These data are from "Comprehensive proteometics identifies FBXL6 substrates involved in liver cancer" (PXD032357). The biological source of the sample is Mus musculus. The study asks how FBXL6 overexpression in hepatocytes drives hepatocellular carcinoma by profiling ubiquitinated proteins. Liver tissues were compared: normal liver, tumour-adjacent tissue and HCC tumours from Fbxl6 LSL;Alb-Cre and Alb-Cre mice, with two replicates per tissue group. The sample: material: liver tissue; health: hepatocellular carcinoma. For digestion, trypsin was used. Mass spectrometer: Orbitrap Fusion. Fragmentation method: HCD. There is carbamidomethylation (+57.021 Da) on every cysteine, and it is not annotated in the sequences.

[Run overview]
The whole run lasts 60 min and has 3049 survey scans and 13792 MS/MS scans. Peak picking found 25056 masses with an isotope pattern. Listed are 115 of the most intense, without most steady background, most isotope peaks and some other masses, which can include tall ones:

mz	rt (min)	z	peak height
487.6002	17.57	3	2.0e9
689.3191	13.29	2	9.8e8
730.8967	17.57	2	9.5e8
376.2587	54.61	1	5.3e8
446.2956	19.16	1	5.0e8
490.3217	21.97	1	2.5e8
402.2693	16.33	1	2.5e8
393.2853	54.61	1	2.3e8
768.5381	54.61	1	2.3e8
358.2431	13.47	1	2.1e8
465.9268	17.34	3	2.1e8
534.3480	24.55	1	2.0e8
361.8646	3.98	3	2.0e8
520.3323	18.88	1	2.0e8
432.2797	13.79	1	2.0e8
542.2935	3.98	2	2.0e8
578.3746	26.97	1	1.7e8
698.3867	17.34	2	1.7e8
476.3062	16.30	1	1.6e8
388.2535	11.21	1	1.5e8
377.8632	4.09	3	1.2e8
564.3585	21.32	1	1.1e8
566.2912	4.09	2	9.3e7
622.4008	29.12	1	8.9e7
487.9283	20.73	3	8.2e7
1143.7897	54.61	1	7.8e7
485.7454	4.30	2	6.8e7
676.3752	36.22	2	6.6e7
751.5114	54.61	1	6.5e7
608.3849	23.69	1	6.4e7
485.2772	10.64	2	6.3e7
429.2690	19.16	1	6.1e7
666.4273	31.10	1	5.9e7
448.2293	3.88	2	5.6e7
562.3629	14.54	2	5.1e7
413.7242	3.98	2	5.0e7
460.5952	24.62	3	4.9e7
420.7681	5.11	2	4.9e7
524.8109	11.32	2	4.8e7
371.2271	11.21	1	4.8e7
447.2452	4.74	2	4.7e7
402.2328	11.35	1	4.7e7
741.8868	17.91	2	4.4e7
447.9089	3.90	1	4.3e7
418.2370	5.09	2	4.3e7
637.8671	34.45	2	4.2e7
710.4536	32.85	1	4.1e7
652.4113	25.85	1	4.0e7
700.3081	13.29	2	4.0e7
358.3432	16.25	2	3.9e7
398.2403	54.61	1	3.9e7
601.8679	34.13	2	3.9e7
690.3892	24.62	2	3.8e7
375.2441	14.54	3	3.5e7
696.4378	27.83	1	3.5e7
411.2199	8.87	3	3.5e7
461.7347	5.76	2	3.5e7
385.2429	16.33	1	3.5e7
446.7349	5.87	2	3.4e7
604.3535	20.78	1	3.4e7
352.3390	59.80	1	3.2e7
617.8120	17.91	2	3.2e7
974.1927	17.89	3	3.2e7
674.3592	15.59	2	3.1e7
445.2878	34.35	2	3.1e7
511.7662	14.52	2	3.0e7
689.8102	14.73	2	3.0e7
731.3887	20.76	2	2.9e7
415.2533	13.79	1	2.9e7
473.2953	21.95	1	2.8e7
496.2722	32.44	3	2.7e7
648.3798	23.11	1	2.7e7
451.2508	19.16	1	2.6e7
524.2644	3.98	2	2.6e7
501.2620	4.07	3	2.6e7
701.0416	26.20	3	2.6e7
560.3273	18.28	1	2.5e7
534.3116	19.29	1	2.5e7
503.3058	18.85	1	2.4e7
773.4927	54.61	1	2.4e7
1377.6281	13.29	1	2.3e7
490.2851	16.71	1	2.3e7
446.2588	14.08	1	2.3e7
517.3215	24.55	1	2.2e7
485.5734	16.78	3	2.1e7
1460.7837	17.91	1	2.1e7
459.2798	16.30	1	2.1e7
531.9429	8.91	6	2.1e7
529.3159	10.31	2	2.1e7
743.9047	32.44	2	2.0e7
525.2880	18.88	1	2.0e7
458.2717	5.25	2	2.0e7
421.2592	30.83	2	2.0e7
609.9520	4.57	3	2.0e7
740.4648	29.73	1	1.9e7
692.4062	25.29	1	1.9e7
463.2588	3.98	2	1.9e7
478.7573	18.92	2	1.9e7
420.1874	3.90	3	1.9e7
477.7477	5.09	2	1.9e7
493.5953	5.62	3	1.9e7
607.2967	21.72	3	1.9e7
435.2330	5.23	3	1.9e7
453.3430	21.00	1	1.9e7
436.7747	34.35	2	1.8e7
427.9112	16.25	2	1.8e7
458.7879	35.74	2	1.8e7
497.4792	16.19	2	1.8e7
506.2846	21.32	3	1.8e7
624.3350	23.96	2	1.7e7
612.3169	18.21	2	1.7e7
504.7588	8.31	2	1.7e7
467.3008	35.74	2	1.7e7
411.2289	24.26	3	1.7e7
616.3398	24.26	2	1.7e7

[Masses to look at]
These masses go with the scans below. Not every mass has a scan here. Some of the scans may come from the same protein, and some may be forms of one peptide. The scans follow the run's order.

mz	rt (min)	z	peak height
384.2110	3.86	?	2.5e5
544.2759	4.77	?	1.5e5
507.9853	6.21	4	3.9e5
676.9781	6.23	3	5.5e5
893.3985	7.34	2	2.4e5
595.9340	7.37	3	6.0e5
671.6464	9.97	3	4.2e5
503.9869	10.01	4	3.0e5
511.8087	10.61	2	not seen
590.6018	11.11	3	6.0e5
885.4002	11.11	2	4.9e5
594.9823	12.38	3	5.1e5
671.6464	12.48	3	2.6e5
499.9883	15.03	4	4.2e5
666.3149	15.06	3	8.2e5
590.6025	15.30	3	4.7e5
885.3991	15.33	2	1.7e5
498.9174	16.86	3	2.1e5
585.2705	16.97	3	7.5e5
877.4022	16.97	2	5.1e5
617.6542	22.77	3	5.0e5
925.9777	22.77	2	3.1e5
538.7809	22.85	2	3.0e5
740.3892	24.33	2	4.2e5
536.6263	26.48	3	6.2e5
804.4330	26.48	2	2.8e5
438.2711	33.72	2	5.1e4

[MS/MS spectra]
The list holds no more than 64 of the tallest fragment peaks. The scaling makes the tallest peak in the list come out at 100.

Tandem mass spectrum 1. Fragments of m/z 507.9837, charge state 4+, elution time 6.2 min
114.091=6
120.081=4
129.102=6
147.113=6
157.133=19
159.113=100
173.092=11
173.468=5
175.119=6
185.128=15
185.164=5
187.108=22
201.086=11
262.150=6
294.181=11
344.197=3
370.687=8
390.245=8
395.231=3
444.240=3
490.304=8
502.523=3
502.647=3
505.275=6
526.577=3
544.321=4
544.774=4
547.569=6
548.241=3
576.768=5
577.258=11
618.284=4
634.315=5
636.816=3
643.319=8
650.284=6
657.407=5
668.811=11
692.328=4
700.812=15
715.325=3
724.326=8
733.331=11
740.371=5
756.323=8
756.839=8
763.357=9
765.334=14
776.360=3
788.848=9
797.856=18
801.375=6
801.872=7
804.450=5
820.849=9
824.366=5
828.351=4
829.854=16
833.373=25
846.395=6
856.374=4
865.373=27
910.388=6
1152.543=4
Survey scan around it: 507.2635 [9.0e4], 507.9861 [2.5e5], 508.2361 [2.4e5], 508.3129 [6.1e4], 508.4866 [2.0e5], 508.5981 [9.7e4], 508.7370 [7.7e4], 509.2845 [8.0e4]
Peptide candidates: {"SVIAEETM[+15.9949]K[+114.0429]M[+15.9949]EEDKSR": "99%"}
Marked peaks:
- 157.133: internal IA-CO
- 159.113: a2
- 173.092: internal AE-CO
- 175.119: y1
- 185.128: internal IA
- 187.108: b2
- 201.086: internal AE
- 262.150: y2
- 390.245: y3
- 505.275: y4
- 544.774: y8-CH4SO++
- 576.768: y8++
- 577.258: y13+++
- 618.284: y9-CH4SO++
- 634.315: y5
- 650.284: y9++
- 668.811: y10-CH4SO++
- 700.812: y10++
- 733.331: y11-CH4SO++
- 756.323: y11-H2O++
- 763.357: y6
- 765.334: y11++
- 797.856: y12-CH4SO++
- 820.849: y12-H2O++
- 829.854: y12++
- 833.373: y13-CH4SO++
- 846.395: y7-CH4SO
- 856.374: y13-H2O++
- 865.373: y13++
- 910.388: y7
- 1152.543: y8

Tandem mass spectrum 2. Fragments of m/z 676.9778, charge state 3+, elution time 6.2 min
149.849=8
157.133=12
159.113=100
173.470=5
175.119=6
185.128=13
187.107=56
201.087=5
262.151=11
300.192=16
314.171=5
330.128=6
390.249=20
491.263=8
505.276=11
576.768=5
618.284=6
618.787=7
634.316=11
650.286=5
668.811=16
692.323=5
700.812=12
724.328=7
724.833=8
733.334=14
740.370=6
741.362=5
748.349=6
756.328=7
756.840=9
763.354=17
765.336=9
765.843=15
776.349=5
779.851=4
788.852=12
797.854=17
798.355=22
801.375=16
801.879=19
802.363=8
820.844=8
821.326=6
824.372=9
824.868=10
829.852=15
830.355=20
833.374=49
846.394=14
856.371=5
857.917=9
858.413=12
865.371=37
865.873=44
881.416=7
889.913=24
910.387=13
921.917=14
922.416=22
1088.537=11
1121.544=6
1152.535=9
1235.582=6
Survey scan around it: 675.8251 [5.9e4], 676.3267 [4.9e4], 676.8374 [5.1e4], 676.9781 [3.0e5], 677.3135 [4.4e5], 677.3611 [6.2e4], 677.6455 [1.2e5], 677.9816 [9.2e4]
The same neutral mass as scan 1, in a different charge state and at about the same time. Recurring here: that scan's y7, y8, y8++, y9++, y10++, y11++, y12++ and y13++.
Peptide candidates: {"SVIAEETM[+15.9949]K[+114.0429]M[+15.9949]EEDKSR": "99%"}
Marked peaks:
- 157.133: internal IA-CO
- 159.113: a2
- 175.119: y1
- 185.128: internal IA
- 187.107: b2
- 201.087: internal AE
- 262.151: y2
- 300.192: b3
- 314.171: internal IAE
- 330.128: internal AEE
- 390.249: y3
- 505.276: y4
- 576.768: y8++
- 618.284: y9-CH4SO++
- 618.787: y9-CH4SO++ isotope
- 634.316: y5
- 650.286: y9++
- 668.811: y10-CH4SO++
- 700.812: y10++
- 733.334: y11-CH4SO++
- 756.328: y11-H2O++
- 763.354: y6
- 765.336: y11++
- 765.843: y11++ isotope
- 797.854: y12-CH4SO++
- 798.355: y12-CH4SO++ isotope
- 820.844: y12-H2O++
- 829.852: y12++
- 830.355: y12++ isotope
- 833.374: y13-CH4SO++
- 846.394: y7-CH4SO
- 856.371: y13-H2O++
- 865.371: y13++
- 865.873: y13++ isotope
- 889.913: y14-CH4SO++
- 910.387: y7
- 921.917: y14++
- 922.416: y14++ isotope
- 1088.537: y8-CH4SO
- 1152.535: y8

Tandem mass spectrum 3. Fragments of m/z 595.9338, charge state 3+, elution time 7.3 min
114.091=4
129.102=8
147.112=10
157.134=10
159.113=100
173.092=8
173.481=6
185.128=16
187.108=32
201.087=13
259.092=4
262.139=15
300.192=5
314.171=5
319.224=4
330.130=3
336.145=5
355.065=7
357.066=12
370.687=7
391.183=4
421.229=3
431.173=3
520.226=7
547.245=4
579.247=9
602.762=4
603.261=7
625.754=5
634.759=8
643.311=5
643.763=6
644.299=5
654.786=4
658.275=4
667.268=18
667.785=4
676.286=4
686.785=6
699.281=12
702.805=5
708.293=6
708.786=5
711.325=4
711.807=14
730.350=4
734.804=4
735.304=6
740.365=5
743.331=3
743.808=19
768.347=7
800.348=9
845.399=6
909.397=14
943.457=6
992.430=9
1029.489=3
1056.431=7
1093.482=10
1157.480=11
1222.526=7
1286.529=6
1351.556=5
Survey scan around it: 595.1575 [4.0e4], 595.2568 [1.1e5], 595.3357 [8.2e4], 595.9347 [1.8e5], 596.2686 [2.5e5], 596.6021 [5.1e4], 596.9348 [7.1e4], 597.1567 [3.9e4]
Compared with scan 1, this peptide measures about 243.13 Da lighter. Recurring here: scan 1's b2. Shifted by that mass, divided by the ion's charge: scan 1's y5 to 391.183 (y3 here), y6 to 520.226 (y4 here), y8 to 909.397 (y6 here), y10++ to 579.247 (y8++ here), y11++ to 643.763 (y9++ here).
Peptide candidates: {"SVIAEETM[+15.9949]K[+114.0429]M[+15.9949]EEDK": "99%"}
Marked peaks:
- 129.102: y1-H2O
- 147.112: y1
- 157.134: internal IA-CO
- 159.113: a2
- 173.092: internal AE-CO
- 185.128: internal IA
- 187.108: b2
- 201.087: internal AE
- 259.092: internal EE
- 262.139: y2
- 300.192: b3
- 314.171: internal IAE
- 330.130: internal AEE
- 391.183: y3
- 431.173: internal AEET
- 520.226: y4
- 547.245: y8-CH4SO++
- 579.247: y8++
- 603.261: y5-CH4SO
- 634.759: y9-H2O++
- 643.763: y9++
- 676.286: y10-CH4SO++
- 699.281: y10-H2O++
- 708.293: y10++
- 711.807: y11-CH4SO++
- 734.804: y11-H2O++
- 735.304: y11-H2O++ isotope
- 743.808: y11++
- 768.347: y12-CH4SO++
- 800.348: y12++
- 845.399: y6-CH4SO
- 909.397: y6
- 992.430: y7-CH4SO
- 1056.431: y7
- 1093.482: y8-CH4SO
- 1157.480: y8
- 1222.526: y9-CH4SO
- 1286.529: y9

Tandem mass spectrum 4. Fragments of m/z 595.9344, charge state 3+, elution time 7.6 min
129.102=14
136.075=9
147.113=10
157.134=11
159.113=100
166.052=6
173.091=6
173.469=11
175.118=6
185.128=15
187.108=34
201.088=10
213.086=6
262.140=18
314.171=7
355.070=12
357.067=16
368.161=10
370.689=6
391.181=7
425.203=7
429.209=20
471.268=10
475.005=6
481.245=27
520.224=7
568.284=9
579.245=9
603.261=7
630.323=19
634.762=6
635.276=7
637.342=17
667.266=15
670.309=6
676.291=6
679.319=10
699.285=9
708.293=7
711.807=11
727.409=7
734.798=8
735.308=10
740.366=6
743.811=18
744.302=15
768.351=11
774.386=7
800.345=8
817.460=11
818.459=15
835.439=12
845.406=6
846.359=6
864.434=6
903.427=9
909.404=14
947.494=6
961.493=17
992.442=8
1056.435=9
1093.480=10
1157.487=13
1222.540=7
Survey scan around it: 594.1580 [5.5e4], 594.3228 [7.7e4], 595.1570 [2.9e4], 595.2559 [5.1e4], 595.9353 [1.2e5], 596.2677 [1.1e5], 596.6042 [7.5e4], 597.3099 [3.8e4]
The same precursor as scan 3 and at about the same time. Recurring here: scan 3's y4, y6, y7, y8, y8++, y10++, y11++ and y12++.
Peptide candidates: {"SVIAEETM[+15.9949]K[+114.0429]M[+15.9949]EEDK": "99%"}
Marked peaks:
- 129.102: y1-H2O
- 147.113: y1
- 159.113: a2
- 187.108: b2
- 262.140: y2
- 314.171: internal IAE
- 391.181: y3
- 520.224: y4
- 579.245: y8++
- 603.261: y5-CH4SO
- 634.762: y9-H2O++
- 667.266: y5
- 676.291: y10-CH4SO++
- 699.285: y10-H2O++
- 708.293: y10++
- 711.807: y11-CH4SO++
- 734.798: y11-H2O++
- 743.811: y11++
- 768.351: y12-CH4SO++
- 800.345: y12++
- 845.406: y6-CH4SO
- 909.404: y6
- 992.442: y7-CH4SO
- 1056.435: y7
- 1093.480: y8-CH4SO
- 1157.487: y8

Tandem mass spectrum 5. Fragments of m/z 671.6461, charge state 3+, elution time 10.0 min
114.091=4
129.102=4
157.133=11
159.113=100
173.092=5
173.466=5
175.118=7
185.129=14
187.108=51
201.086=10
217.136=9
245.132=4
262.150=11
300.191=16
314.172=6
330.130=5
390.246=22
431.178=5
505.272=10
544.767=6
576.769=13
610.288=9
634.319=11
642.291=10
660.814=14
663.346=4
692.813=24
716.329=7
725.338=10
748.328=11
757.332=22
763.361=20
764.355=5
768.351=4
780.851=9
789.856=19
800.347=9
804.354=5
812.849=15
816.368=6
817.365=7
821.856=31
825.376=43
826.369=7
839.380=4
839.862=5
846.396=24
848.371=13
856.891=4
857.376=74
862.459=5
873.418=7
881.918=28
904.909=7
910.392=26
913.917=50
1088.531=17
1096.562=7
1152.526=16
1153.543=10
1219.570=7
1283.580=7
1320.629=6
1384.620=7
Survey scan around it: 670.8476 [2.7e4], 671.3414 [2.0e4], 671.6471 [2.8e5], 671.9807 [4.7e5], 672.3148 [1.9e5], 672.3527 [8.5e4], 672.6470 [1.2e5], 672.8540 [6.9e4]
Compared with scan 1, this peptide measures about 15.99 Da lighter. The peaks in common include that scan's y2, y3, y4, y5, y6, y7, y8 and y8++. Moved by the same mass, divided by the ion's charge: that scan's y9++ to 642.291, y10++ to 692.813, y11++ to 757.332, y12++ to 821.856, y13++ to 857.376.
Peptide candidates: {"SVIAEETMK[+114.0429]M[+15.9949]EEDKSR": "99%"}
Marked peaks:
- 157.133: internal IA-CO
- 159.113: a2
- 173.092: internal AE-CO
- 175.118: y1
- 185.129: internal IA
- 187.108: b2
- 201.086: internal AE
- 262.150: y2
- 300.191: b3
- 314.172: internal IAE
- 330.130: internal AEE
- 390.246: y3
- 431.178: internal AEET
- 505.272: y4
- 544.767: y8-CH4SO++
- 576.769: y8++
- 610.288: y9-CH4SO++
- 634.319: y5
- 642.291: y9++
- 660.814: y10-CH4SO++
- 692.813: y10++
- 725.338: y11-CH4SO++
- 748.328: y11-H2O++
- 757.332: y11++
- 763.361: y6
- 789.856: y12-CH4SO++
- 812.849: y12-H2O++
- 821.856: y12++
- 825.376: y13-CH4SO++
- 846.396: y7-CH4SO
- 848.371: y13-H2O++
- 857.376: y13++
- 881.918: y14-CH4SO++
- 904.909: y14-H2O++
- 910.392: y7
- 913.917: y14++
- 1088.531: y8-CH4SO
- 1152.526: y8
- 1219.570: y9-CH4SO
- 1283.580: y9
- 1320.629: y10-CH4SO
- 1384.620: y10

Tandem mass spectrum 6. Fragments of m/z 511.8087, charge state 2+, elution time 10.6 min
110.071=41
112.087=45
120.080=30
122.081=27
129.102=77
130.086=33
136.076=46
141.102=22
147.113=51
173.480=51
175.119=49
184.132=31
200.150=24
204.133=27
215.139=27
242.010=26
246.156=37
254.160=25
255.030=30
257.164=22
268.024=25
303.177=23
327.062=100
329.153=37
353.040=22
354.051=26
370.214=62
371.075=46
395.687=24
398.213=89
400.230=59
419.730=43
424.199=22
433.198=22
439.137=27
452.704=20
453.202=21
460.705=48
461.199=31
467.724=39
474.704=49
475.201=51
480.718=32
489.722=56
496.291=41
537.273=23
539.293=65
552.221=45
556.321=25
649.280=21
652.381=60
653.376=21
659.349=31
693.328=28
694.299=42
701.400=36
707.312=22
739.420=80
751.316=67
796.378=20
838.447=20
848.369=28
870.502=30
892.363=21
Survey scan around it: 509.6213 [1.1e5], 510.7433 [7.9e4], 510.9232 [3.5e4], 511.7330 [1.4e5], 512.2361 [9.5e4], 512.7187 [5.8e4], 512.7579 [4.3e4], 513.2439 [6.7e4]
Peptide candidates: {"GLLPK[+114.0429]PGAR": "90%"}
Marked peaks:
- 112.087: R-NH3 immonium
- 175.119: y1
- 246.156: y2
- 303.177: y3
- 370.214: y6++
- 400.230: y4
- 739.420: y6

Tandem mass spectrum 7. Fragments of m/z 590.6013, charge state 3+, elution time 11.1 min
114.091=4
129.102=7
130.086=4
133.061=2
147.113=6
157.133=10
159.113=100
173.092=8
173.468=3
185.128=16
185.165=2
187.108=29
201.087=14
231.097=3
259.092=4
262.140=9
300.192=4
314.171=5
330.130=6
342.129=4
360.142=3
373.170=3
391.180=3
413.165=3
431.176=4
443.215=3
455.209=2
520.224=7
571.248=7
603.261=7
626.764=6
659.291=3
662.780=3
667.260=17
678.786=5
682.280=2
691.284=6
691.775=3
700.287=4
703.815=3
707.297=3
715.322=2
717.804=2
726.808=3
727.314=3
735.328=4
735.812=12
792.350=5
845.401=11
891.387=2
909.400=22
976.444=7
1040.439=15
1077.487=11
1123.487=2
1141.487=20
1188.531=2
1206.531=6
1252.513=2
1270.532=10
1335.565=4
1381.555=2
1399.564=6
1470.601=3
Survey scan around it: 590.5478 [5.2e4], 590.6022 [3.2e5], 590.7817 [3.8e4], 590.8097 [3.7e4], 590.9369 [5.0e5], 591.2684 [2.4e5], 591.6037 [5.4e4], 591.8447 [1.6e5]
Against scan 3, the neutral mass is about 16.00 Da lighter. Recurring here: scan 3's b2, b3, y1, y2, y3, y4 and y6. Moved by the same mass, divided by the ion's charge: scan 3's y7 to 1040.439, y8 to 1141.487, y8++ to 571.248, y9 to 1270.532, y10++ to 700.287.
Peptide candidates: {"SVIAEETMK[+114.0429]M[+15.9949]EEDK": "99%"}
Marked peaks:
- 129.102: y1-H2O
- 130.086: y1-NH3
- 147.113: y1
- 157.133: internal IA-CO
- 159.113: a2
- 173.092: internal AE-CO
- 185.128: internal IA
- 187.108: b2
- 201.087: internal AE
- 231.097: internal ET
- 259.092: internal EE
- 262.140: y2
- 300.192: b3
- 314.171: internal IAE
- 330.130: internal AEE
- 342.129: internal EET-H2O
- 360.142: internal EET
- 373.170: y3-H2O
- 391.180: y3
- 431.176: internal AEET
- 443.215: internal IAEE
- 455.209: y6++
- 520.224: y4
- 571.248: y8++
- 603.261: y5-CH4SO
- 626.764: y9-H2O++
- 667.260: y5
- 691.284: y10-H2O++
- 691.775: y10-NH3++
- 700.287: y10++
- 726.808: y11-H2O++
- 727.314: y11-H2O++ isotope
- 735.812: y11++
- 792.350: y12++
- 845.401: y6-CH4SO
- 891.387: y6-H2O
- 909.400: y6
- 976.444: y7-CH4SO
- 1040.439: y7
- 1077.487: y8-CH4SO
- 1123.487: y8-H2O
- 1141.487: y8
- 1206.531: y9-CH4SO
- 1252.513: y9-H2O
- 1270.532: y9
- 1335.565: y10-CH4SO
- 1381.555: y10-H2O
- 1399.564: y10
- 1470.601: y11

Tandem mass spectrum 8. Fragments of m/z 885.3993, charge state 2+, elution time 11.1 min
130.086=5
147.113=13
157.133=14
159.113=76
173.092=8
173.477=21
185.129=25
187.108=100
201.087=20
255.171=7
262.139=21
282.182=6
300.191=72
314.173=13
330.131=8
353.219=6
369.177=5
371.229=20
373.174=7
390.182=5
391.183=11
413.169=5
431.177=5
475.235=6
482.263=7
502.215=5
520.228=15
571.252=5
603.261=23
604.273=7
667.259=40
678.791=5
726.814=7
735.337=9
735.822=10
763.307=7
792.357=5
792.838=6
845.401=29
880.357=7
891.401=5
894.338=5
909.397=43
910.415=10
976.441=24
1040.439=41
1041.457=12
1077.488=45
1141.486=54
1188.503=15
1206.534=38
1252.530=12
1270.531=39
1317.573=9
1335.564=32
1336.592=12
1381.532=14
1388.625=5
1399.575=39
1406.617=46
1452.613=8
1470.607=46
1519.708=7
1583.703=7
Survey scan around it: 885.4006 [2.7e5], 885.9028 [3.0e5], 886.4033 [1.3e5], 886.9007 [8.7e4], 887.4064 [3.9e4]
Same neutral mass as scan 7, in a different charge state and at about the same time. Shared peaks include scan 7's y6, y7, y8, y8++, y9, y10, y11 and y12++.
Peptide candidates: {"SVIAEETMK[+114.0429]M[+15.9949]EEDK": "99%"}
Marked peaks:
- 130.086: y1-NH3
- 147.113: y1
- 157.133: internal IA-CO
- 159.113: a2
- 173.092: internal AE-CO
- 185.129: internal IA
- 187.108: b2
- 201.087: internal AE
- 262.139: y2
- 282.182: b3-H2O
- 300.191: b3
- 314.173: internal IAE
- 330.131: internal AEE
- 353.219: b4-H2O
- 371.229: b4
- 373.174: y3-H2O
- 390.182: internal K[+114.0429]M[+15.9949]
- 391.183: y3
- 431.177: internal AEET
- 475.235: internal TMK[+114.0429]
- 482.263: b5-H2O
- 502.215: y4-H2O
- 520.228: y4
- 571.252: y8++
- 603.261: y5-CH4SO
- 604.273: internal ETMK[+114.0429]
- 667.259: y5
- 792.357: y12++
- 845.401: y6-CH4SO
- 909.397: y6
- 976.441: y7-CH4SO
- 1040.439: y7
- 1077.488: y8-CH4SO
- 1141.486: y8
- 1206.534: y9-CH4SO
- 1252.530: y9-H2O
- 1270.531: y9
- 1335.564: y10-CH4SO
- 1399.575: y10
- 1406.617: y11-CH4SO
- 1452.613: y11-H2O
- 1470.607: y11
- 1583.703: y12

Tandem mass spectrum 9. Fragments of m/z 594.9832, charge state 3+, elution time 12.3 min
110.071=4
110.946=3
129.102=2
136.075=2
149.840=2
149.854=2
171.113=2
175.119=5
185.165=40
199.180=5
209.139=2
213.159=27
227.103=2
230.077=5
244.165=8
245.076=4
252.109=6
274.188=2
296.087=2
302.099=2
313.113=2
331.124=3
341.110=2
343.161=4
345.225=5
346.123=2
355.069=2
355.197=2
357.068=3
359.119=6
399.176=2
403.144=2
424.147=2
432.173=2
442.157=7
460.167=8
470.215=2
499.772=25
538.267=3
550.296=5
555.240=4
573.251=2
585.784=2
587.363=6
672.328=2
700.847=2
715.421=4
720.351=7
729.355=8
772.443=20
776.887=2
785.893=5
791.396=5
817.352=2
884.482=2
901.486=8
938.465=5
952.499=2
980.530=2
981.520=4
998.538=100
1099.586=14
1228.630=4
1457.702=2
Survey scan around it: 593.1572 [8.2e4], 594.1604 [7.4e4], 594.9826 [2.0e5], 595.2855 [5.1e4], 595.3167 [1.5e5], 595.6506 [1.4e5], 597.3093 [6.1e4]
Peptide candidates: {"VLIGGDETPEGQK[+114.0429]AVR": "99%"}
Marked peaks:
- 171.113: internal IG
- 175.119: y1
- 185.165: a2
- 213.159: b2
- 227.103: internal PE
- 230.077: internal GGD
- 245.076: internal DE
- 274.188: y2
- 302.099: internal GDE
- 343.161: internal IGGD
- 345.225: y3
- 346.123: internal DET
- 359.119: internal GGDE
- 403.144: internal GDET
- 499.772: y8++
- 550.296: y9++
- 587.363: y4
- 672.328: y11++
- 700.847: y12++
- 715.421: y5
- 720.351: y13-H2O++
- 729.355: y13++
- 772.443: y6
- 776.887: y14-H2O++
- 785.893: y14++
- 901.486: y7
- 980.530: y8-H2O
- 981.520: y8-NH3
- 998.538: y8
- 1099.586: y9
- 1228.630: y10
- 1457.702: y13
Another precursor seems to contribute: GGHFAAFEEPK, 2+, precursor 595.28. Ions: y2 244.165, b3 252.109, b4 399.176, b5 470.215, y7 791.396, y8 938.465

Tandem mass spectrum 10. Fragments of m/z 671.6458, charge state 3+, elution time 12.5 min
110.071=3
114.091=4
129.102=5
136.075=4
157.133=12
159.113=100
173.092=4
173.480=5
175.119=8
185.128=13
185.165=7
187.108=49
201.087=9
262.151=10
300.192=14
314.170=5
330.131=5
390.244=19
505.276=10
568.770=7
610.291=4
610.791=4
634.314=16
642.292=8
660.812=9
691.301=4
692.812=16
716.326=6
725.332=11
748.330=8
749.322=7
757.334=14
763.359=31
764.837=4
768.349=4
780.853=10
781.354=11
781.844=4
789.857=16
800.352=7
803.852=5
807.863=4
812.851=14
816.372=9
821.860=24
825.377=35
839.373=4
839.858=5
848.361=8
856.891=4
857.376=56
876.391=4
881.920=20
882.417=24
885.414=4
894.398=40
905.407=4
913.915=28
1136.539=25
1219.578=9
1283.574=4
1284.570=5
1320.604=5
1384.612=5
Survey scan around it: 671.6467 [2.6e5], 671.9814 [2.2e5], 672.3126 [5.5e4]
Same precursor as scan 5, but 2 min later. A modification may sit on another residue here, which would move the fragments between the two sites. Recurring here: that scan's y9, y9++, y10, y10++, y11++, y12++, y13++ and y14++.
Peptide candidates: {"SVIAEETM[+15.9949]K[+114.0429]MEEDKSR": "99%"}
Marked peaks:
- 157.133: internal IA-CO
- 159.113: a2
- 173.092: internal AE-CO
- 175.119: y1
- 185.128: internal IA
- 187.108: b2
- 201.087: internal AE
- 262.151: y2
- 300.192: b3
- 314.170: internal IAE
- 330.131: internal AEE
- 390.244: y3
- 505.276: y4
- 568.770: y8++
- 610.291: y9-CH4SO++
- 610.791: y9-CH4SO++ isotope
- 634.314: y5
- 642.292: y9++
- 660.812: y10-CH4SO++
- 692.812: y10++
- 725.332: y11-CH4SO++
- 748.330: y11-H2O++
- 757.334: y11++
- 763.359: y6
- 789.857: y12-CH4SO++
- 812.851: y12-H2O++
- 821.860: y12++
- 825.377: y13-CH4SO++
- 848.361: y13-H2O++
- 857.376: y13++
- 876.391: b14++
- 881.920: y14-CH4SO++
- 882.417: y14-CH4SO++ isotope
- 894.398: y7
- 905.407: y14-NH3++
- 913.915: y14++
- 1136.539: y8
- 1219.578: y9-CH4SO
- 1283.574: y9
- 1284.570: y9 isotope
- 1384.612: y10

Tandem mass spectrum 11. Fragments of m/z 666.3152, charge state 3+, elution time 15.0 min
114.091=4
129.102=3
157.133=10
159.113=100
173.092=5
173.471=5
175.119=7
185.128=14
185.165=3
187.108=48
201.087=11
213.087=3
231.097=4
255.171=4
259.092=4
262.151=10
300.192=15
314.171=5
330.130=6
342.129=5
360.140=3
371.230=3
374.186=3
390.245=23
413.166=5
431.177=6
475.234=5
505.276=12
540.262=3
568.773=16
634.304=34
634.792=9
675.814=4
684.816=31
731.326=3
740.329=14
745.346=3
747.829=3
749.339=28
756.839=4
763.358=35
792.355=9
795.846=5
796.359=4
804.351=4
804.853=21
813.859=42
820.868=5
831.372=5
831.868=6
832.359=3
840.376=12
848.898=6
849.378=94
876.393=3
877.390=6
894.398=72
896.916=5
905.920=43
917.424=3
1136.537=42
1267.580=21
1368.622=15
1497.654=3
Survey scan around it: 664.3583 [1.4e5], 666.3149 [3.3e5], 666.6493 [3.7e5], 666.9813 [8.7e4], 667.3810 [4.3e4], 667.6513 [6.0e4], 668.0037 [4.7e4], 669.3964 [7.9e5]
Relative to scan 10, the neutral mass is about 15.99 Da lighter. The peaks in common include scan 10's y1, y2, y3, y4, y6, y7, y8 and y8++. Shifted by that mass, divided by the ion's charge: scan 10's y9 to 1267.580, y10 to 1368.622, y10++ to 684.816, y11++ to 749.339, y12++ to 813.859.
Peptide candidates: {"SVIAEETMK[+114.0429]MEEDKSR": "99%"}
Marked peaks:
- 157.133: internal IA-CO
- 159.113: a2
- 173.092: internal AE-CO
- 175.119: y1
- 185.128: internal IA
- 187.108: b2
- 201.087: internal AE
- 213.087: internal ET-H2O
- 231.097: internal ET
- 259.092: internal EE
- 262.151: y2
- 300.192: b3
- 314.171: internal IAE
- 330.130: internal AEE
- 342.129: internal EET-H2O
- 360.140: internal EET
- 371.230: b4
- 374.186: internal MK[+114.0429]
- 390.245: y3
- 431.177: internal AEET
- 475.234: internal TMK[+114.0429]
- 505.276: y4
- 568.773: y8++
- 675.814: y10-H2O++
- 684.816: y10++
- 740.329: y11-H2O++
- 745.346: y6-H2O
- 749.339: y11++
- 763.358: y6
- 804.351: b13++
- 804.853: y12-H2O++
- 813.859: y12++
- 840.376: y13-H2O++
- 849.378: y13++
- 876.393: y7-H2O
- 894.398: y7
- 896.916: y14-H2O++
- 905.920: y14++
- 1136.537: y8
- 1267.580: y9
- 1368.622: y10

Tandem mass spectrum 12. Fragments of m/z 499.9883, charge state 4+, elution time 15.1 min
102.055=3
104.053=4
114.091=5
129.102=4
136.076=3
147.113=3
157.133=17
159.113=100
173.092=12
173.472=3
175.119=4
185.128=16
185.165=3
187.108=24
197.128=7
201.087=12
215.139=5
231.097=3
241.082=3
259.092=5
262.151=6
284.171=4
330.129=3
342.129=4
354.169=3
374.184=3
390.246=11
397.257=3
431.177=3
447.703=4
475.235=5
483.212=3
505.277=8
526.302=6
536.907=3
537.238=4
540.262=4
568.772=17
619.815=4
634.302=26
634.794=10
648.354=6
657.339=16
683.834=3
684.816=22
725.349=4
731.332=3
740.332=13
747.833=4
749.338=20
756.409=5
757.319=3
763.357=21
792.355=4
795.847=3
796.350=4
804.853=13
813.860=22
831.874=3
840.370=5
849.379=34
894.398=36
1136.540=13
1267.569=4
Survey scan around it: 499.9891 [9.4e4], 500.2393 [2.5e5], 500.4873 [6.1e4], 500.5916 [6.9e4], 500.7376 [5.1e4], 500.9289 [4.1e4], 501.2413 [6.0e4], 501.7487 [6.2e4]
Same neutral mass as scan 11, in a different charge state and at about the same time. Shared peaks include that scan's y7, y8, y8++, y9, y10++, y11++, y12++ and y13++.
Peptide candidates: {"SVIAEETMK[+114.0429]MEEDKSR": "99%"}
Marked peaks:
- 102.055: E immonium
- 104.053: M immonium
- 157.133: internal IA-CO
- 159.113: a2
- 173.092: internal AE-CO
- 175.119: y1
- 185.128: internal IA
- 187.108: b2
- 201.087: internal AE
- 231.097: internal ET
- 241.082: internal EE-H2O
- 259.092: internal EE
- 262.151: y2
- 330.129: internal AEE
- 374.184: internal MK[+114.0429]
- 390.246: y3
- 431.177: internal AEET
- 447.703: y7++
- 475.235: internal TMK[+114.0429]
- 505.277: y4
- 568.772: y8++
- 684.816: y10++
- 740.332: y11-H2O++
- 749.338: y11++
- 763.357: y6
- 804.853: y12-H2O++
- 813.860: y12++
- 840.370: y13-H2O++
- 849.379: y13++
- 894.398: y7
- 1136.540: y8
- 1267.569: y9

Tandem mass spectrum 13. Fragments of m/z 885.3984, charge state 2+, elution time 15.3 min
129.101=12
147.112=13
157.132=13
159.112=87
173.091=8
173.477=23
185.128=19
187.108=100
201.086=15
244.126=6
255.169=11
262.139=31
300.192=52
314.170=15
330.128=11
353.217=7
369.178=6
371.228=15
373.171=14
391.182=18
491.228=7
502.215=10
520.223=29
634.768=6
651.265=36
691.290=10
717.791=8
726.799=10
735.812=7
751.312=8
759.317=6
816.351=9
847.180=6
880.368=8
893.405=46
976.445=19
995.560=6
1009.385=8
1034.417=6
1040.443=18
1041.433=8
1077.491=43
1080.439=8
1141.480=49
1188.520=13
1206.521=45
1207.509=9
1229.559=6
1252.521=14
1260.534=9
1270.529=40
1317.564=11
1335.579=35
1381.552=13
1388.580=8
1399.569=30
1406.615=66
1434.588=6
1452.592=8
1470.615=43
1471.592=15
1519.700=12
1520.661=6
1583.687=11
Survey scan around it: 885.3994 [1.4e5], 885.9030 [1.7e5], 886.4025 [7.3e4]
Same neutral mass as scan 7, at another charge, but 4 min later. A modification may sit on another residue here, which would move the fragments between the two sites. Shared peaks include scan 7's y3, y4, y7, y8, y9, y10, y11 and y11++.
Peptide candidates: {"SVIAEETM[+15.9949]K[+114.0429]MEEDK": "99%"}
Marked peaks:
- 129.101: y1-H2O
- 147.112: y1
- 157.132: internal IA-CO
- 159.112: a2
- 173.091: internal AE-CO
- 185.128: internal IA
- 187.108: b2
- 201.086: internal AE
- 244.126: y2-H2O
- 262.139: y2
- 300.192: b3
- 314.170: internal IAE
- 330.128: internal AEE
- 353.217: b4-H2O
- 371.228: b4
- 373.171: y3-H2O
- 391.182: y3
- 491.228: internal TM[+15.9949]K[+114.0429]
- 502.215: y4-H2O
- 520.223: y4
- 651.265: y5
- 691.290: y10-H2O++
- 726.799: y11-H2O++
- 735.812: y11++
- 893.405: y6
- 976.445: y7-CH4SO
- 1040.443: y7
- 1077.491: y8-CH4SO
- 1141.480: y8
- 1252.521: y9-H2O
- 1270.529: y9
- 1335.579: y10-CH4SO
- 1381.552: y10-H2O
- 1399.569: y10
- 1406.615: y11-CH4SO
- 1452.592: y11-H2O
- 1470.615: y11
- 1519.700: y12-CH4SO
- 1583.687: y12

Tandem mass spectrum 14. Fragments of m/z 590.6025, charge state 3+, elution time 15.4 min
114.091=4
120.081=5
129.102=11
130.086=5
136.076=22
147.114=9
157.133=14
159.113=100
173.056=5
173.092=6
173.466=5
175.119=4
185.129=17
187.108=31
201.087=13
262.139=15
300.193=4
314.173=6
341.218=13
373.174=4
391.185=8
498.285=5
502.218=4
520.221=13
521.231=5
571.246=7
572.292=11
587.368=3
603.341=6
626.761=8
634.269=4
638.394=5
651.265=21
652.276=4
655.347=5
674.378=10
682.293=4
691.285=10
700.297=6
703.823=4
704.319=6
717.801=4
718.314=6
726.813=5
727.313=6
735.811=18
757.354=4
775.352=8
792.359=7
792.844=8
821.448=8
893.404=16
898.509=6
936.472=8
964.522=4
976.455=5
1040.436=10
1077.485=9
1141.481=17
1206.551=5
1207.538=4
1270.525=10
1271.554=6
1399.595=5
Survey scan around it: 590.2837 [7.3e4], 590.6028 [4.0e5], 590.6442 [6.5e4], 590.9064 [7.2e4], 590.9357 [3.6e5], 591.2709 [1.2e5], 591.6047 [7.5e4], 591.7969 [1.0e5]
The same neutral mass as scan 8, at another charge, but 4 min later. A modification may sit on another residue here, which would move the fragments between the two sites. Recurring here: scan 8's y3, y4, y7, y8, y8++, y9, y10 and y12++.
Peptide candidates: {"SVIAEETM[+15.9949]K[+114.0429]MEEDK": "99%"}
Marked peaks:
- 129.102: y1-H2O
- 130.086: y1-NH3
- 147.114: y1
- 157.133: internal IA-CO
- 159.113: a2
- 173.092: internal AE-CO
- 185.129: internal IA
- 187.108: b2
- 201.087: internal AE
- 262.139: y2
- 300.193: b3
- 314.173: internal IAE
- 373.174: y3-H2O
- 391.185: y3
- 502.218: y4-H2O
- 520.221: y4
- 571.246: y8++
- 626.761: y9-H2O++
- 651.265: y5
- 691.285: y10-H2O++
- 700.297: y10++
- 726.813: y11-H2O++
- 727.313: y11-H2O++ isotope
- 735.811: y11++
- 792.359: y12++
- 893.404: y6
- 1040.436: y7
- 1077.485: y8-CH4SO
- 1141.481: y8
- 1270.525: y9
- 1399.595: y10

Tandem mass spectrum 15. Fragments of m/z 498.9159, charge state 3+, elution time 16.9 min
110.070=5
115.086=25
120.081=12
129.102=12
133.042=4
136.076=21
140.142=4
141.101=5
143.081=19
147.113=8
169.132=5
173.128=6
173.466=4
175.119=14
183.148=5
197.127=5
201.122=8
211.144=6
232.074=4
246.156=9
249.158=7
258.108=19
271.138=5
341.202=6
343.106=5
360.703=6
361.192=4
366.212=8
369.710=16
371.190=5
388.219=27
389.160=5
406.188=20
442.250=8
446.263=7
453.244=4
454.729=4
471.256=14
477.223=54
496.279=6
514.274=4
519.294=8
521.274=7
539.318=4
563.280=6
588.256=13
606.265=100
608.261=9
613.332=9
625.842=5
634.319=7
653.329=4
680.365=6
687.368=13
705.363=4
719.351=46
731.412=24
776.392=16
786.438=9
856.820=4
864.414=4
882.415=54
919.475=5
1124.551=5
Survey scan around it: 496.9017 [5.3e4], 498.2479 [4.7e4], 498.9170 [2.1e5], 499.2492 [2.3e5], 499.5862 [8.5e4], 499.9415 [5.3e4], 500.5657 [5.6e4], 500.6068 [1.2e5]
Peptide candidates: {"AADLK[+114.0429]YIEACAR": "99%"}
Marked peaks:
- 115.086: a2
- 133.042: C(cam) immonium
- 136.076: Y immonium
- 143.081: b2
- 175.119: y1
- 232.074: internal AC
- 246.156: y2
- 258.108: b3
- 371.190: b4
- 389.160: y3-NH3
- 406.188: y3
- 471.256: internal DLK[+114.0429]
- 477.223: y4
- 519.294: internal LK[+114.0429]Y
- 588.256: y5-H2O
- 606.265: y5
- 613.332: b5
- 634.319: internal DLK[+114.0429]Y
- 719.351: y6
- 776.392: b6
- 882.415: y7
- 1124.551: y8

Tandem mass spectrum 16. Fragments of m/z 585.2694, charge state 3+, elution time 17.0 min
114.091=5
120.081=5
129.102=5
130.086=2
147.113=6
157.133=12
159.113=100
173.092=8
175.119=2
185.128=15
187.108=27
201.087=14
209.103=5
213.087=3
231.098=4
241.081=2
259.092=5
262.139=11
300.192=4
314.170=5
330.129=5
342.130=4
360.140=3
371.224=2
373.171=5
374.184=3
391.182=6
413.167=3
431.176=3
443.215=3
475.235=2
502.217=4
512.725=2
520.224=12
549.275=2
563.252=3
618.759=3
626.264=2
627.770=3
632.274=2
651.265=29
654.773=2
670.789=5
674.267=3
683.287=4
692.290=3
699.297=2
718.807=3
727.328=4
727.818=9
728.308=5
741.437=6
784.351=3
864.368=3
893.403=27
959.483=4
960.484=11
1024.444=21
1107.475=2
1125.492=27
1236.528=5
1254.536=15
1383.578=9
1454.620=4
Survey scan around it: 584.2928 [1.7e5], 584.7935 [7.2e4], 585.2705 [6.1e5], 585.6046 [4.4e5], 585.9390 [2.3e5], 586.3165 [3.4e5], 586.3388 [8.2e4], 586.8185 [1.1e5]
Against scan 7, this peptide measures about 16.00 Da lighter. The peaks in common include that scan's b2, b3, y1, y2, y3 and y4. Moved by the same mass, divided by the ion's charge: that scan's y5 to 651.265, y6 to 893.403, y7 to 1024.444, y8 to 1125.492, y8++ to 563.252.
Peptide candidates: {"SVIAEETMK[+114.0429]MEEDK": "99%"}
Marked peaks:
- 129.102: y1-H2O
- 130.086: y1-NH3
- 147.113: y1
- 157.133: internal IA-CO
- 159.113: a2
- 173.092: internal AE-CO
- 185.128: internal IA
- 187.108: b2
- 201.087: internal AE
- 213.087: internal ET-H2O
- 231.098: internal ET
- 241.081: internal EE-H2O
- 259.092: internal EE
- 262.139: y2
- 300.192: b3
- 314.170: internal IAE
- 330.129: internal AEE
- 342.130: internal EET-H2O
- 360.140: internal EET
- 373.171: y3-H2O
- 374.184: internal MK[+114.0429]
- 391.182: y3
- 431.176: internal AEET
- 443.215: internal IAEE
- 475.235: internal TMK[+114.0429]
- 502.217: y4-H2O
- 512.725: y7++
- 520.224: y4
- 563.252: y8++
- 627.770: y9++
- 632.274: internal K[+114.0429]MEE
- 651.265: y5
- 683.287: y10-H2O++
- 692.290: y10++
- 718.807: y11-H2O++
- 727.818: y11++
- 784.351: y12++
- 893.403: y6
- 1024.444: y7
- 1107.475: y8-H2O
- 1125.492: y8
- 1236.528: y9-H2O
- 1254.536: y9
- 1383.578: y10
- 1454.620: y11

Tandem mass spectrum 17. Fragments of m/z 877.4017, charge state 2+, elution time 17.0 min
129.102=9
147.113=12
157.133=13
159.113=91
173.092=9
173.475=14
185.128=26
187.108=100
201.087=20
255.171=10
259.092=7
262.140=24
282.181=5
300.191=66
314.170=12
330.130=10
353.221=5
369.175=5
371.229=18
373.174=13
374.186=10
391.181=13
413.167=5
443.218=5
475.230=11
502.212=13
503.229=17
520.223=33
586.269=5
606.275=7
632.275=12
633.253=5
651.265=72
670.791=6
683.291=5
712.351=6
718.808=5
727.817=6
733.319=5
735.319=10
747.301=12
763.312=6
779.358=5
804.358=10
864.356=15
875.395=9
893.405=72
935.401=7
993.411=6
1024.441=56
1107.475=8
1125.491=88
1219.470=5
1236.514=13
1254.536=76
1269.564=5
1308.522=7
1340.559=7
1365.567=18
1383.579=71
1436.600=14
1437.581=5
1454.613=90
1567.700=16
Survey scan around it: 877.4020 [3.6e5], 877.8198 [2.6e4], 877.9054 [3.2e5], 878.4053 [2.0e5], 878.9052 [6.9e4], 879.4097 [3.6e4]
Same neutral mass as scan 16, in a different charge state and at about the same time. The peaks in common include that scan's y5, y6, y7, y8, y9, y10, y11 and y11++.
Peptide candidates: {"SVIAEETMK[+114.0429]MEEDK": "99%"}
Marked peaks:
- 129.102: y1-H2O
- 147.113: y1
- 157.133: internal IA-CO
- 159.113: a2
- 173.092: internal AE-CO
- 185.128: internal IA
- 187.108: b2
- 201.087: internal AE
- 259.092: internal EE
- 262.140: y2
- 282.181: b3-H2O
- 300.191: b3
- 314.170: internal IAE
- 330.130: internal AEE
- 353.221: b4-H2O
- 371.229: b4
- 373.174: y3-H2O
- 374.186: internal MK[+114.0429]
- 391.181: y3
- 475.230: internal TMK[+114.0429]
- 502.212: y4-H2O
- 503.229: internal K[+114.0429]ME
- 520.223: y4
- 606.275: internal TMK[+114.0429]M
- 632.275: internal K[+114.0429]MEE
- 633.253: y5-H2O
- 651.265: y5
- 683.291: y10-H2O++
- 712.351: b7-H2O
- 718.808: y11-H2O++
- 727.817: y11++
- 804.358: b13++
- 875.395: y6-H2O
- 893.405: y6
- 1024.441: y7
- 1107.475: y8-H2O
- 1125.491: y8
- 1236.514: y9-H2O
- 1254.536: y9
- 1365.567: y10-H2O
- 1383.579: y10
- 1436.600: y11-H2O
- 1437.581: y11-NH3
- 1454.613: y11
- 1567.700: y12

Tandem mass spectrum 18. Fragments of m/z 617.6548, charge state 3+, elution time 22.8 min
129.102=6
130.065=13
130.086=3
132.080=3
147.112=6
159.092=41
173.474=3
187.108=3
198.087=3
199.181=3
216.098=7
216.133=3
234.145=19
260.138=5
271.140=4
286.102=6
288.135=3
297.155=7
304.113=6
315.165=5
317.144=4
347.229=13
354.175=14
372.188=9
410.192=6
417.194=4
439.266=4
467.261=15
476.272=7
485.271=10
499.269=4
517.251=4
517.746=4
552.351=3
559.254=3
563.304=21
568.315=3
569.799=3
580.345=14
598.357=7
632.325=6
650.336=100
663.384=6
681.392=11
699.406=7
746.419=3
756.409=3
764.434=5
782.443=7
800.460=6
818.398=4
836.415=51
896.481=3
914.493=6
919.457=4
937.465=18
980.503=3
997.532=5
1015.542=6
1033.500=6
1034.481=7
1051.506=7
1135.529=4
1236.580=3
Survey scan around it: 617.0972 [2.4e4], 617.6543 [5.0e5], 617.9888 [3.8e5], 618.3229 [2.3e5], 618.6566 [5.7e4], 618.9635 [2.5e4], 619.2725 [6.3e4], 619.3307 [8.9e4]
Peptide candidates: {"EK[+114.0429]ILTTNTWSSELSK": "99%"}
Marked peaks:
- 129.102: y1-H2O
- 130.086: y1-NH3
- 147.112: y1
- 159.092: W immonium
- 198.087: internal TN-H2O
- 216.098: internal TN
- 216.133: y2-H2O
- 234.145: y2
- 260.138: internal TW-CO
- 286.102: internal SSE-H2O
- 288.135: internal TW
- 304.113: internal SSE
- 317.144: internal TTN
- 347.229: y3
- 354.175: b2-H2O
- 372.188: b2
- 467.261: b3-H2O
- 476.272: y4
- 485.271: b3
- 499.269: b8-H2O++
- 517.251: y9-H2O++
- 517.746: y9-NH3++
- 563.304: y5
- 580.345: b4-H2O
- 598.357: b4
- 632.325: y6-H2O
- 650.336: y6
- 681.392: b5-H2O
- 699.406: b5
- 782.443: b6-H2O
- 818.398: y7-H2O
- 836.415: y7
- 896.481: b7-H2O
- 914.493: b7
- 919.457: y8-H2O
- 937.465: y8
- 997.532: b8-H2O
- 1015.542: b8
- 1033.500: y9-H2O
- 1034.481: y9-NH3
- 1051.506: y9
- 1135.529: y10-NH3
- 1236.580: y11-NH3

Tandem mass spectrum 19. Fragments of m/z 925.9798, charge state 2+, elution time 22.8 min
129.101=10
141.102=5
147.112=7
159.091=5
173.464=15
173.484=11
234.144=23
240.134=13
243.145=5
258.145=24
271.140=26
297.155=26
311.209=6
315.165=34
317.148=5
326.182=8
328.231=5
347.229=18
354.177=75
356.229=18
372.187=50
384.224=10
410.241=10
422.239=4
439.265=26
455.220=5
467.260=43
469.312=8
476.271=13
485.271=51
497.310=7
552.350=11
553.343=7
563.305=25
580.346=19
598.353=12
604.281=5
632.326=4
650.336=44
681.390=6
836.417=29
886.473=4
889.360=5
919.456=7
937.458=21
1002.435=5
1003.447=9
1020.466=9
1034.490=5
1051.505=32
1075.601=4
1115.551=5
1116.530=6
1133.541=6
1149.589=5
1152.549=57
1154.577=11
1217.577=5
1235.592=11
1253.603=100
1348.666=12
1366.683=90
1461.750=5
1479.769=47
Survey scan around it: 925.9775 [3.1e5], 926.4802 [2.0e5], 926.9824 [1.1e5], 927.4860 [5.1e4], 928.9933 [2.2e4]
Same neutral mass as scan 18, in a different charge state and at about the same time. The peaks in common include scan 18's y2, y3, y4, y5, y6, y7, y8 and y9.
Peptide candidates: {"EK[+114.0429]ILTTNTWSSELSK": "99%"}
Marked peaks:
- 129.101: y1-H2O
- 147.112: y1
- 159.091: W immonium
- 234.144: y2
- 328.231: internal K[+114.0429]I-CO
- 347.229: y3
- 354.177: b2-H2O
- 356.229: internal K[+114.0429]I
- 372.187: b2
- 467.260: b3-H2O
- 469.312: internal K[+114.0429]IL
- 476.271: y4
- 485.271: b3
- 563.305: y5
- 580.346: b4-H2O
- 598.353: b4
- 632.326: y6-H2O
- 650.336: y6
- 681.390: b5-H2O
- 836.417: y7
- 919.456: y8-H2O
- 937.458: y8
- 1034.490: y9-NH3
- 1051.505: y9
- 1152.549: y10
- 1235.592: y11-H2O
- 1253.603: y11
- 1348.666: y12-H2O
- 1366.683: y12
- 1461.750: y13-H2O
- 1479.769: y13

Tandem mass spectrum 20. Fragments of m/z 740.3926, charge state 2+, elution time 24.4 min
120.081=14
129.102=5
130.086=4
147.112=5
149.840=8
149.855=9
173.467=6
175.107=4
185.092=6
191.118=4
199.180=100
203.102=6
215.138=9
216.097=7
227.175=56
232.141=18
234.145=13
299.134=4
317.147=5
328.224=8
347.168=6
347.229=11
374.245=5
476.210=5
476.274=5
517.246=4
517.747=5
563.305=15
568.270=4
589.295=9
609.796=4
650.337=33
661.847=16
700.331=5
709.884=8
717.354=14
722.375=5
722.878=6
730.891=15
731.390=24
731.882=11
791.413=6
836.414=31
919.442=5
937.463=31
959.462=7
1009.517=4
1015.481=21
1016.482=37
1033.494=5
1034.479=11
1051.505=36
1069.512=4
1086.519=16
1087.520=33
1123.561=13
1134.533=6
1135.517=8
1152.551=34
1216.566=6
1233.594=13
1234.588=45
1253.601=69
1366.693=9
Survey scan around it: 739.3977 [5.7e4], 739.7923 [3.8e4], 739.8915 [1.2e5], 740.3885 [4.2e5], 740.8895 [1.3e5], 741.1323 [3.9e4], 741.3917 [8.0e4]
Relative to scan 18, the neutral mass is about 371.17 Da lighter. The peaks in common include that scan's y2, y3, y4, y5, y6, y7, y8 and y9. Moved by the same mass: that scan's b5 to 328.224 (b3 here).
Peptide candidates: {"ILTTNTWSSELSK": "90%"}
Marked peaks:
- 129.102: y1-H2O
- 130.086: y1-NH3
- 147.112: y1
- 175.107: internal TT-CO
- 185.092: internal TT-H2O
- 199.180: a2
- 203.102: internal TT
- 215.138: internal LT
- 216.097: internal TN
- 227.175: b2
- 234.145: y2
- 299.134: internal TTN-H2O
- 317.147: internal TTN
- 328.224: b3
- 347.229: y3
- 476.274: y4
- 517.246: y9-H2O++
- 517.747: y9-NH3++
- 563.305: y5
- 568.270: y10-NH3++
- 650.337: y6
- 731.390: parent-H2O++
- 731.882: parent-NH3++
- 836.414: y7
- 919.442: y8-H2O
- 937.463: y8
- 1033.494: y9-H2O
- 1034.479: y9-NH3
- 1051.505: y9
- 1134.533: y10-H2O
- 1135.517: y10-NH3
- 1152.551: y10
- 1253.601: y11
- 1366.693: y12

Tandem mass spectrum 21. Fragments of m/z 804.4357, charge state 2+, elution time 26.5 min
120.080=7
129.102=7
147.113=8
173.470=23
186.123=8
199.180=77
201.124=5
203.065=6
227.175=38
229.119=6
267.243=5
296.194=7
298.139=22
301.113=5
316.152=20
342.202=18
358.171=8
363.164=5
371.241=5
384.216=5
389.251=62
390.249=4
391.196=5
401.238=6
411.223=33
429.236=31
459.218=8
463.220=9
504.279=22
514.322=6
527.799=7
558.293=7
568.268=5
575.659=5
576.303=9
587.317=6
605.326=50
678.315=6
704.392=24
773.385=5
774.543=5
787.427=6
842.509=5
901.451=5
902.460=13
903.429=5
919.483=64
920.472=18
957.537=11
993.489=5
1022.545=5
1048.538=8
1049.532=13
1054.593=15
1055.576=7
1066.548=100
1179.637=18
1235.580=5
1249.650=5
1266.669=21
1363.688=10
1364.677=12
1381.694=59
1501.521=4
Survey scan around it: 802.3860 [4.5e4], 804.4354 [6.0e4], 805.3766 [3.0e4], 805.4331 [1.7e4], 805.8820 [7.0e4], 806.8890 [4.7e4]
Peptide candidates: {"IIDSLFNTVTDK[+114.0429]K": "99%"}
Marked peaks:
- 120.080: F immonium
- 129.102: y1-H2O
- 147.113: y1
- 199.180: a2
- 201.124: internal SL
- 203.065: internal DS
- 227.175: b2
- 229.119: internal ID
- 298.139: internal IDS-H2O
- 316.152: internal IDS
- 342.202: b3
- 358.171: internal DK[+114.0429]
- 363.164: internal FNT
- 371.241: y2-H2O
- 389.251: y2
- 401.238: a4
- 411.223: b4-H2O
- 429.236: b4
- 459.218: internal TDK[+114.0429]
- 463.220: internal DSLF
- 504.279: y3
- 587.317: y4-H2O
- 605.326: y4
- 704.392: y5
- 787.427: y6-H2O
- 902.460: y7-NH3
- 919.483: y7
- 1048.538: y8-H2O
- 1049.532: y8-NH3
- 1066.548: y8
- 1179.637: y9
- 1249.650: y10-NH3
- 1266.669: y10
- 1363.688: y11-H2O
- 1364.677: y11-NH3
- 1381.694: y11

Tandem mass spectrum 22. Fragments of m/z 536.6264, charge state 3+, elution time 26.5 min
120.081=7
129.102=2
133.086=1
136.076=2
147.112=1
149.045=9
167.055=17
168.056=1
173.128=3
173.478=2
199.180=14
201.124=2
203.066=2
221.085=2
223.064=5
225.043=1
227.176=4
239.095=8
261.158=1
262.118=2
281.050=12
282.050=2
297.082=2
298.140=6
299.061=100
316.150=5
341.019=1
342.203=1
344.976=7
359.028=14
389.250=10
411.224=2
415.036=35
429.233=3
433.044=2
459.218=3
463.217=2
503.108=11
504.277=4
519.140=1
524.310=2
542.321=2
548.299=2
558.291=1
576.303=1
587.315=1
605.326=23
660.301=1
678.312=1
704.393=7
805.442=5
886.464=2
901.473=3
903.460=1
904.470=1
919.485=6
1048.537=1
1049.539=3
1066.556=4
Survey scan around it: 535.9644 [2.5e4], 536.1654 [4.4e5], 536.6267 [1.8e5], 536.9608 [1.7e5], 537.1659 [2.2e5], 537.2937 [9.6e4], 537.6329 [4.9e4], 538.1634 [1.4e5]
Same neutral mass as scan 21, at another charge and at about the same time. Recurring here: that scan's b4, y1, y2, y3, y4, y5, y7 and y8.
Peptide candidates: {"IIDSLFNTVTDK[+114.0429]K": "99%"}
Marked peaks:
- 120.081: F immonium
- 129.102: y1-H2O
- 147.112: y1
- 199.180: a2
- 227.176: b2
- 298.140: internal IDS-H2O
- 316.150: internal IDS
- 342.203: b3
- 389.250: y2
- 411.224: b4-H2O
- 429.233: b4
- 459.218: internal TDK[+114.0429]
- 463.217: internal DSLF
- 504.277: y3
- 524.310: b5-H2O
- 542.321: b5
- 558.291: internal VTDK[+114.0429]
- 587.315: y4-H2O
- 605.326: y4
- 704.393: y5
- 805.442: y6
- 886.464: b8-H2O
- 901.473: y7-H2O
- 904.470: b8
- 919.485: y7
- 1048.537: y8-H2O
- 1049.539: y8-NH3
- 1066.556: y8

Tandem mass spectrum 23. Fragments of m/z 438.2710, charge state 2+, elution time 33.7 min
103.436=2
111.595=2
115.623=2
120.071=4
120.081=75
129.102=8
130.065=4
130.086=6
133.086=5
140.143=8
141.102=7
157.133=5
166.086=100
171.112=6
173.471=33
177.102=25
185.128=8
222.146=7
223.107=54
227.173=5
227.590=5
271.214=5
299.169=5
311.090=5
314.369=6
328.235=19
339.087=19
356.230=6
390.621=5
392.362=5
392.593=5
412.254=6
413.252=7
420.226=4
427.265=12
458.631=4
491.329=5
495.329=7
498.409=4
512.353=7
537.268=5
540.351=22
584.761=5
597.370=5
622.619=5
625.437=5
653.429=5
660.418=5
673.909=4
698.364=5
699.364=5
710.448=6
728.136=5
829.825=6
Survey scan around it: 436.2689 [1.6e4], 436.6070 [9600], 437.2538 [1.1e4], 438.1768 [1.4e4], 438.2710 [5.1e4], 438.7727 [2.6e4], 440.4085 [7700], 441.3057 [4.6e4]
Peptide candidates: {"K[+114.0429]IAILGF": "95%"}
Marked peaks:
- 120.081: F immonium
- 157.133: internal IA-CO
- 166.086: y1
- 171.112: internal LG
- 185.128: internal IA
- 223.107: y2
- 227.173: internal IL
- 328.235: a2
- 356.230: b2
- 427.265: b3
- 512.353: a4
- 540.351: b4
- 625.437: a5
- 653.429: b5
- 710.448: b6

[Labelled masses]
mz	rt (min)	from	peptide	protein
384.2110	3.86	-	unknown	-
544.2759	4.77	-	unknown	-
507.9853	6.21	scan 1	SVIAEETM[+15.9949]K[+114.0429]M[+15.9949]EEDKSR	Slco2a1
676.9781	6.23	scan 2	SVIAEETM[+15.9949]K[+114.0429]M[+15.9949]EEDKSR	Slco2a1
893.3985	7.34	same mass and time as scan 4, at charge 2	SVIAEETM[+15.9949]K[+114.0429]M[+15.9949]EEDK	Slco2a1
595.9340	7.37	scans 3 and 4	SVIAEETM[+15.9949]K[+114.0429]M[+15.9949]EEDK	Slco2a1
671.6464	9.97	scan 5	SVIAEETMK[+114.0429]M[+15.9949]EEDKSR	Slco2a1
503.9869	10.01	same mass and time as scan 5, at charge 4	SVIAEETMK[+114.0429]M[+15.9949]EEDKSR	Slco2a1
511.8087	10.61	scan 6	GLLPK[+114.0429]PGAR	Slco2a1
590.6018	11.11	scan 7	SVIAEETMK[+114.0429]M[+15.9949]EEDK	Slco2a1
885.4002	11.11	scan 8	SVIAEETMK[+114.0429]M[+15.9949]EEDK	Slco2a1
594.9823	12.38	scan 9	VLIGGDETPEGQK[+114.0429]AVR	Ugdh
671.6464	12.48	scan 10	SVIAEETM[+15.9949]K[+114.0429]MEEDKSR	Slco2a1
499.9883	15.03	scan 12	SVIAEETMK[+114.0429]MEEDKSR	Slco2a1
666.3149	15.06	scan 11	SVIAEETMK[+114.0429]MEEDKSR	Slco2a1
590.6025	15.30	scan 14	SVIAEETM[+15.9949]K[+114.0429]MEEDK	Slco2a1
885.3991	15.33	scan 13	SVIAEETM[+15.9949]K[+114.0429]MEEDK	Slco2a1
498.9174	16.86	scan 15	AADLK[+114.0429]YIEACAR	Ugdh
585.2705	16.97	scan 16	SVIAEETMK[+114.0429]MEEDK	Slco2a1
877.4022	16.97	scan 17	SVIAEETMK[+114.0429]MEEDK	Slco2a1
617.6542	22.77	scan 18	EK[+114.0429]ILTTNTWSSELSK	Ugdh
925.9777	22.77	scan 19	EK[+114.0429]ILTTNTWSSELSK	Ugdh
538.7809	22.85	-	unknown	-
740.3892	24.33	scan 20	ILTTNTWSSELSK	Ugdh
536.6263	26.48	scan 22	IIDSLFNTVTDK[+114.0429]K	Ugdh
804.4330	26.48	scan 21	IIDSLFNTVTDK[+114.0429]K	Ugdh
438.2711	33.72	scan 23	K[+114.0429]IAILGF	Ugdh

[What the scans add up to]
- Scans 1, 2, 3, 4, 5, 6, 7, 8, 10, 11, 12, 13, 14, 16 and 17: 3 peptides of Solute carrier organic anion transporter family member 2A1 (Slco2a1, Q9EPT5). These scans cover residues 2-10 and 289-304 of its 643 residues.
- Scans 9, 15, 18, 19, 20, 21, 22 and 23: 6 peptides of UDP-glucose 6-dehydrogenase (Ugdh, O70475). These scans cover residues 103-114, 178-193, 206-220 and 318-336 of its 493 residues.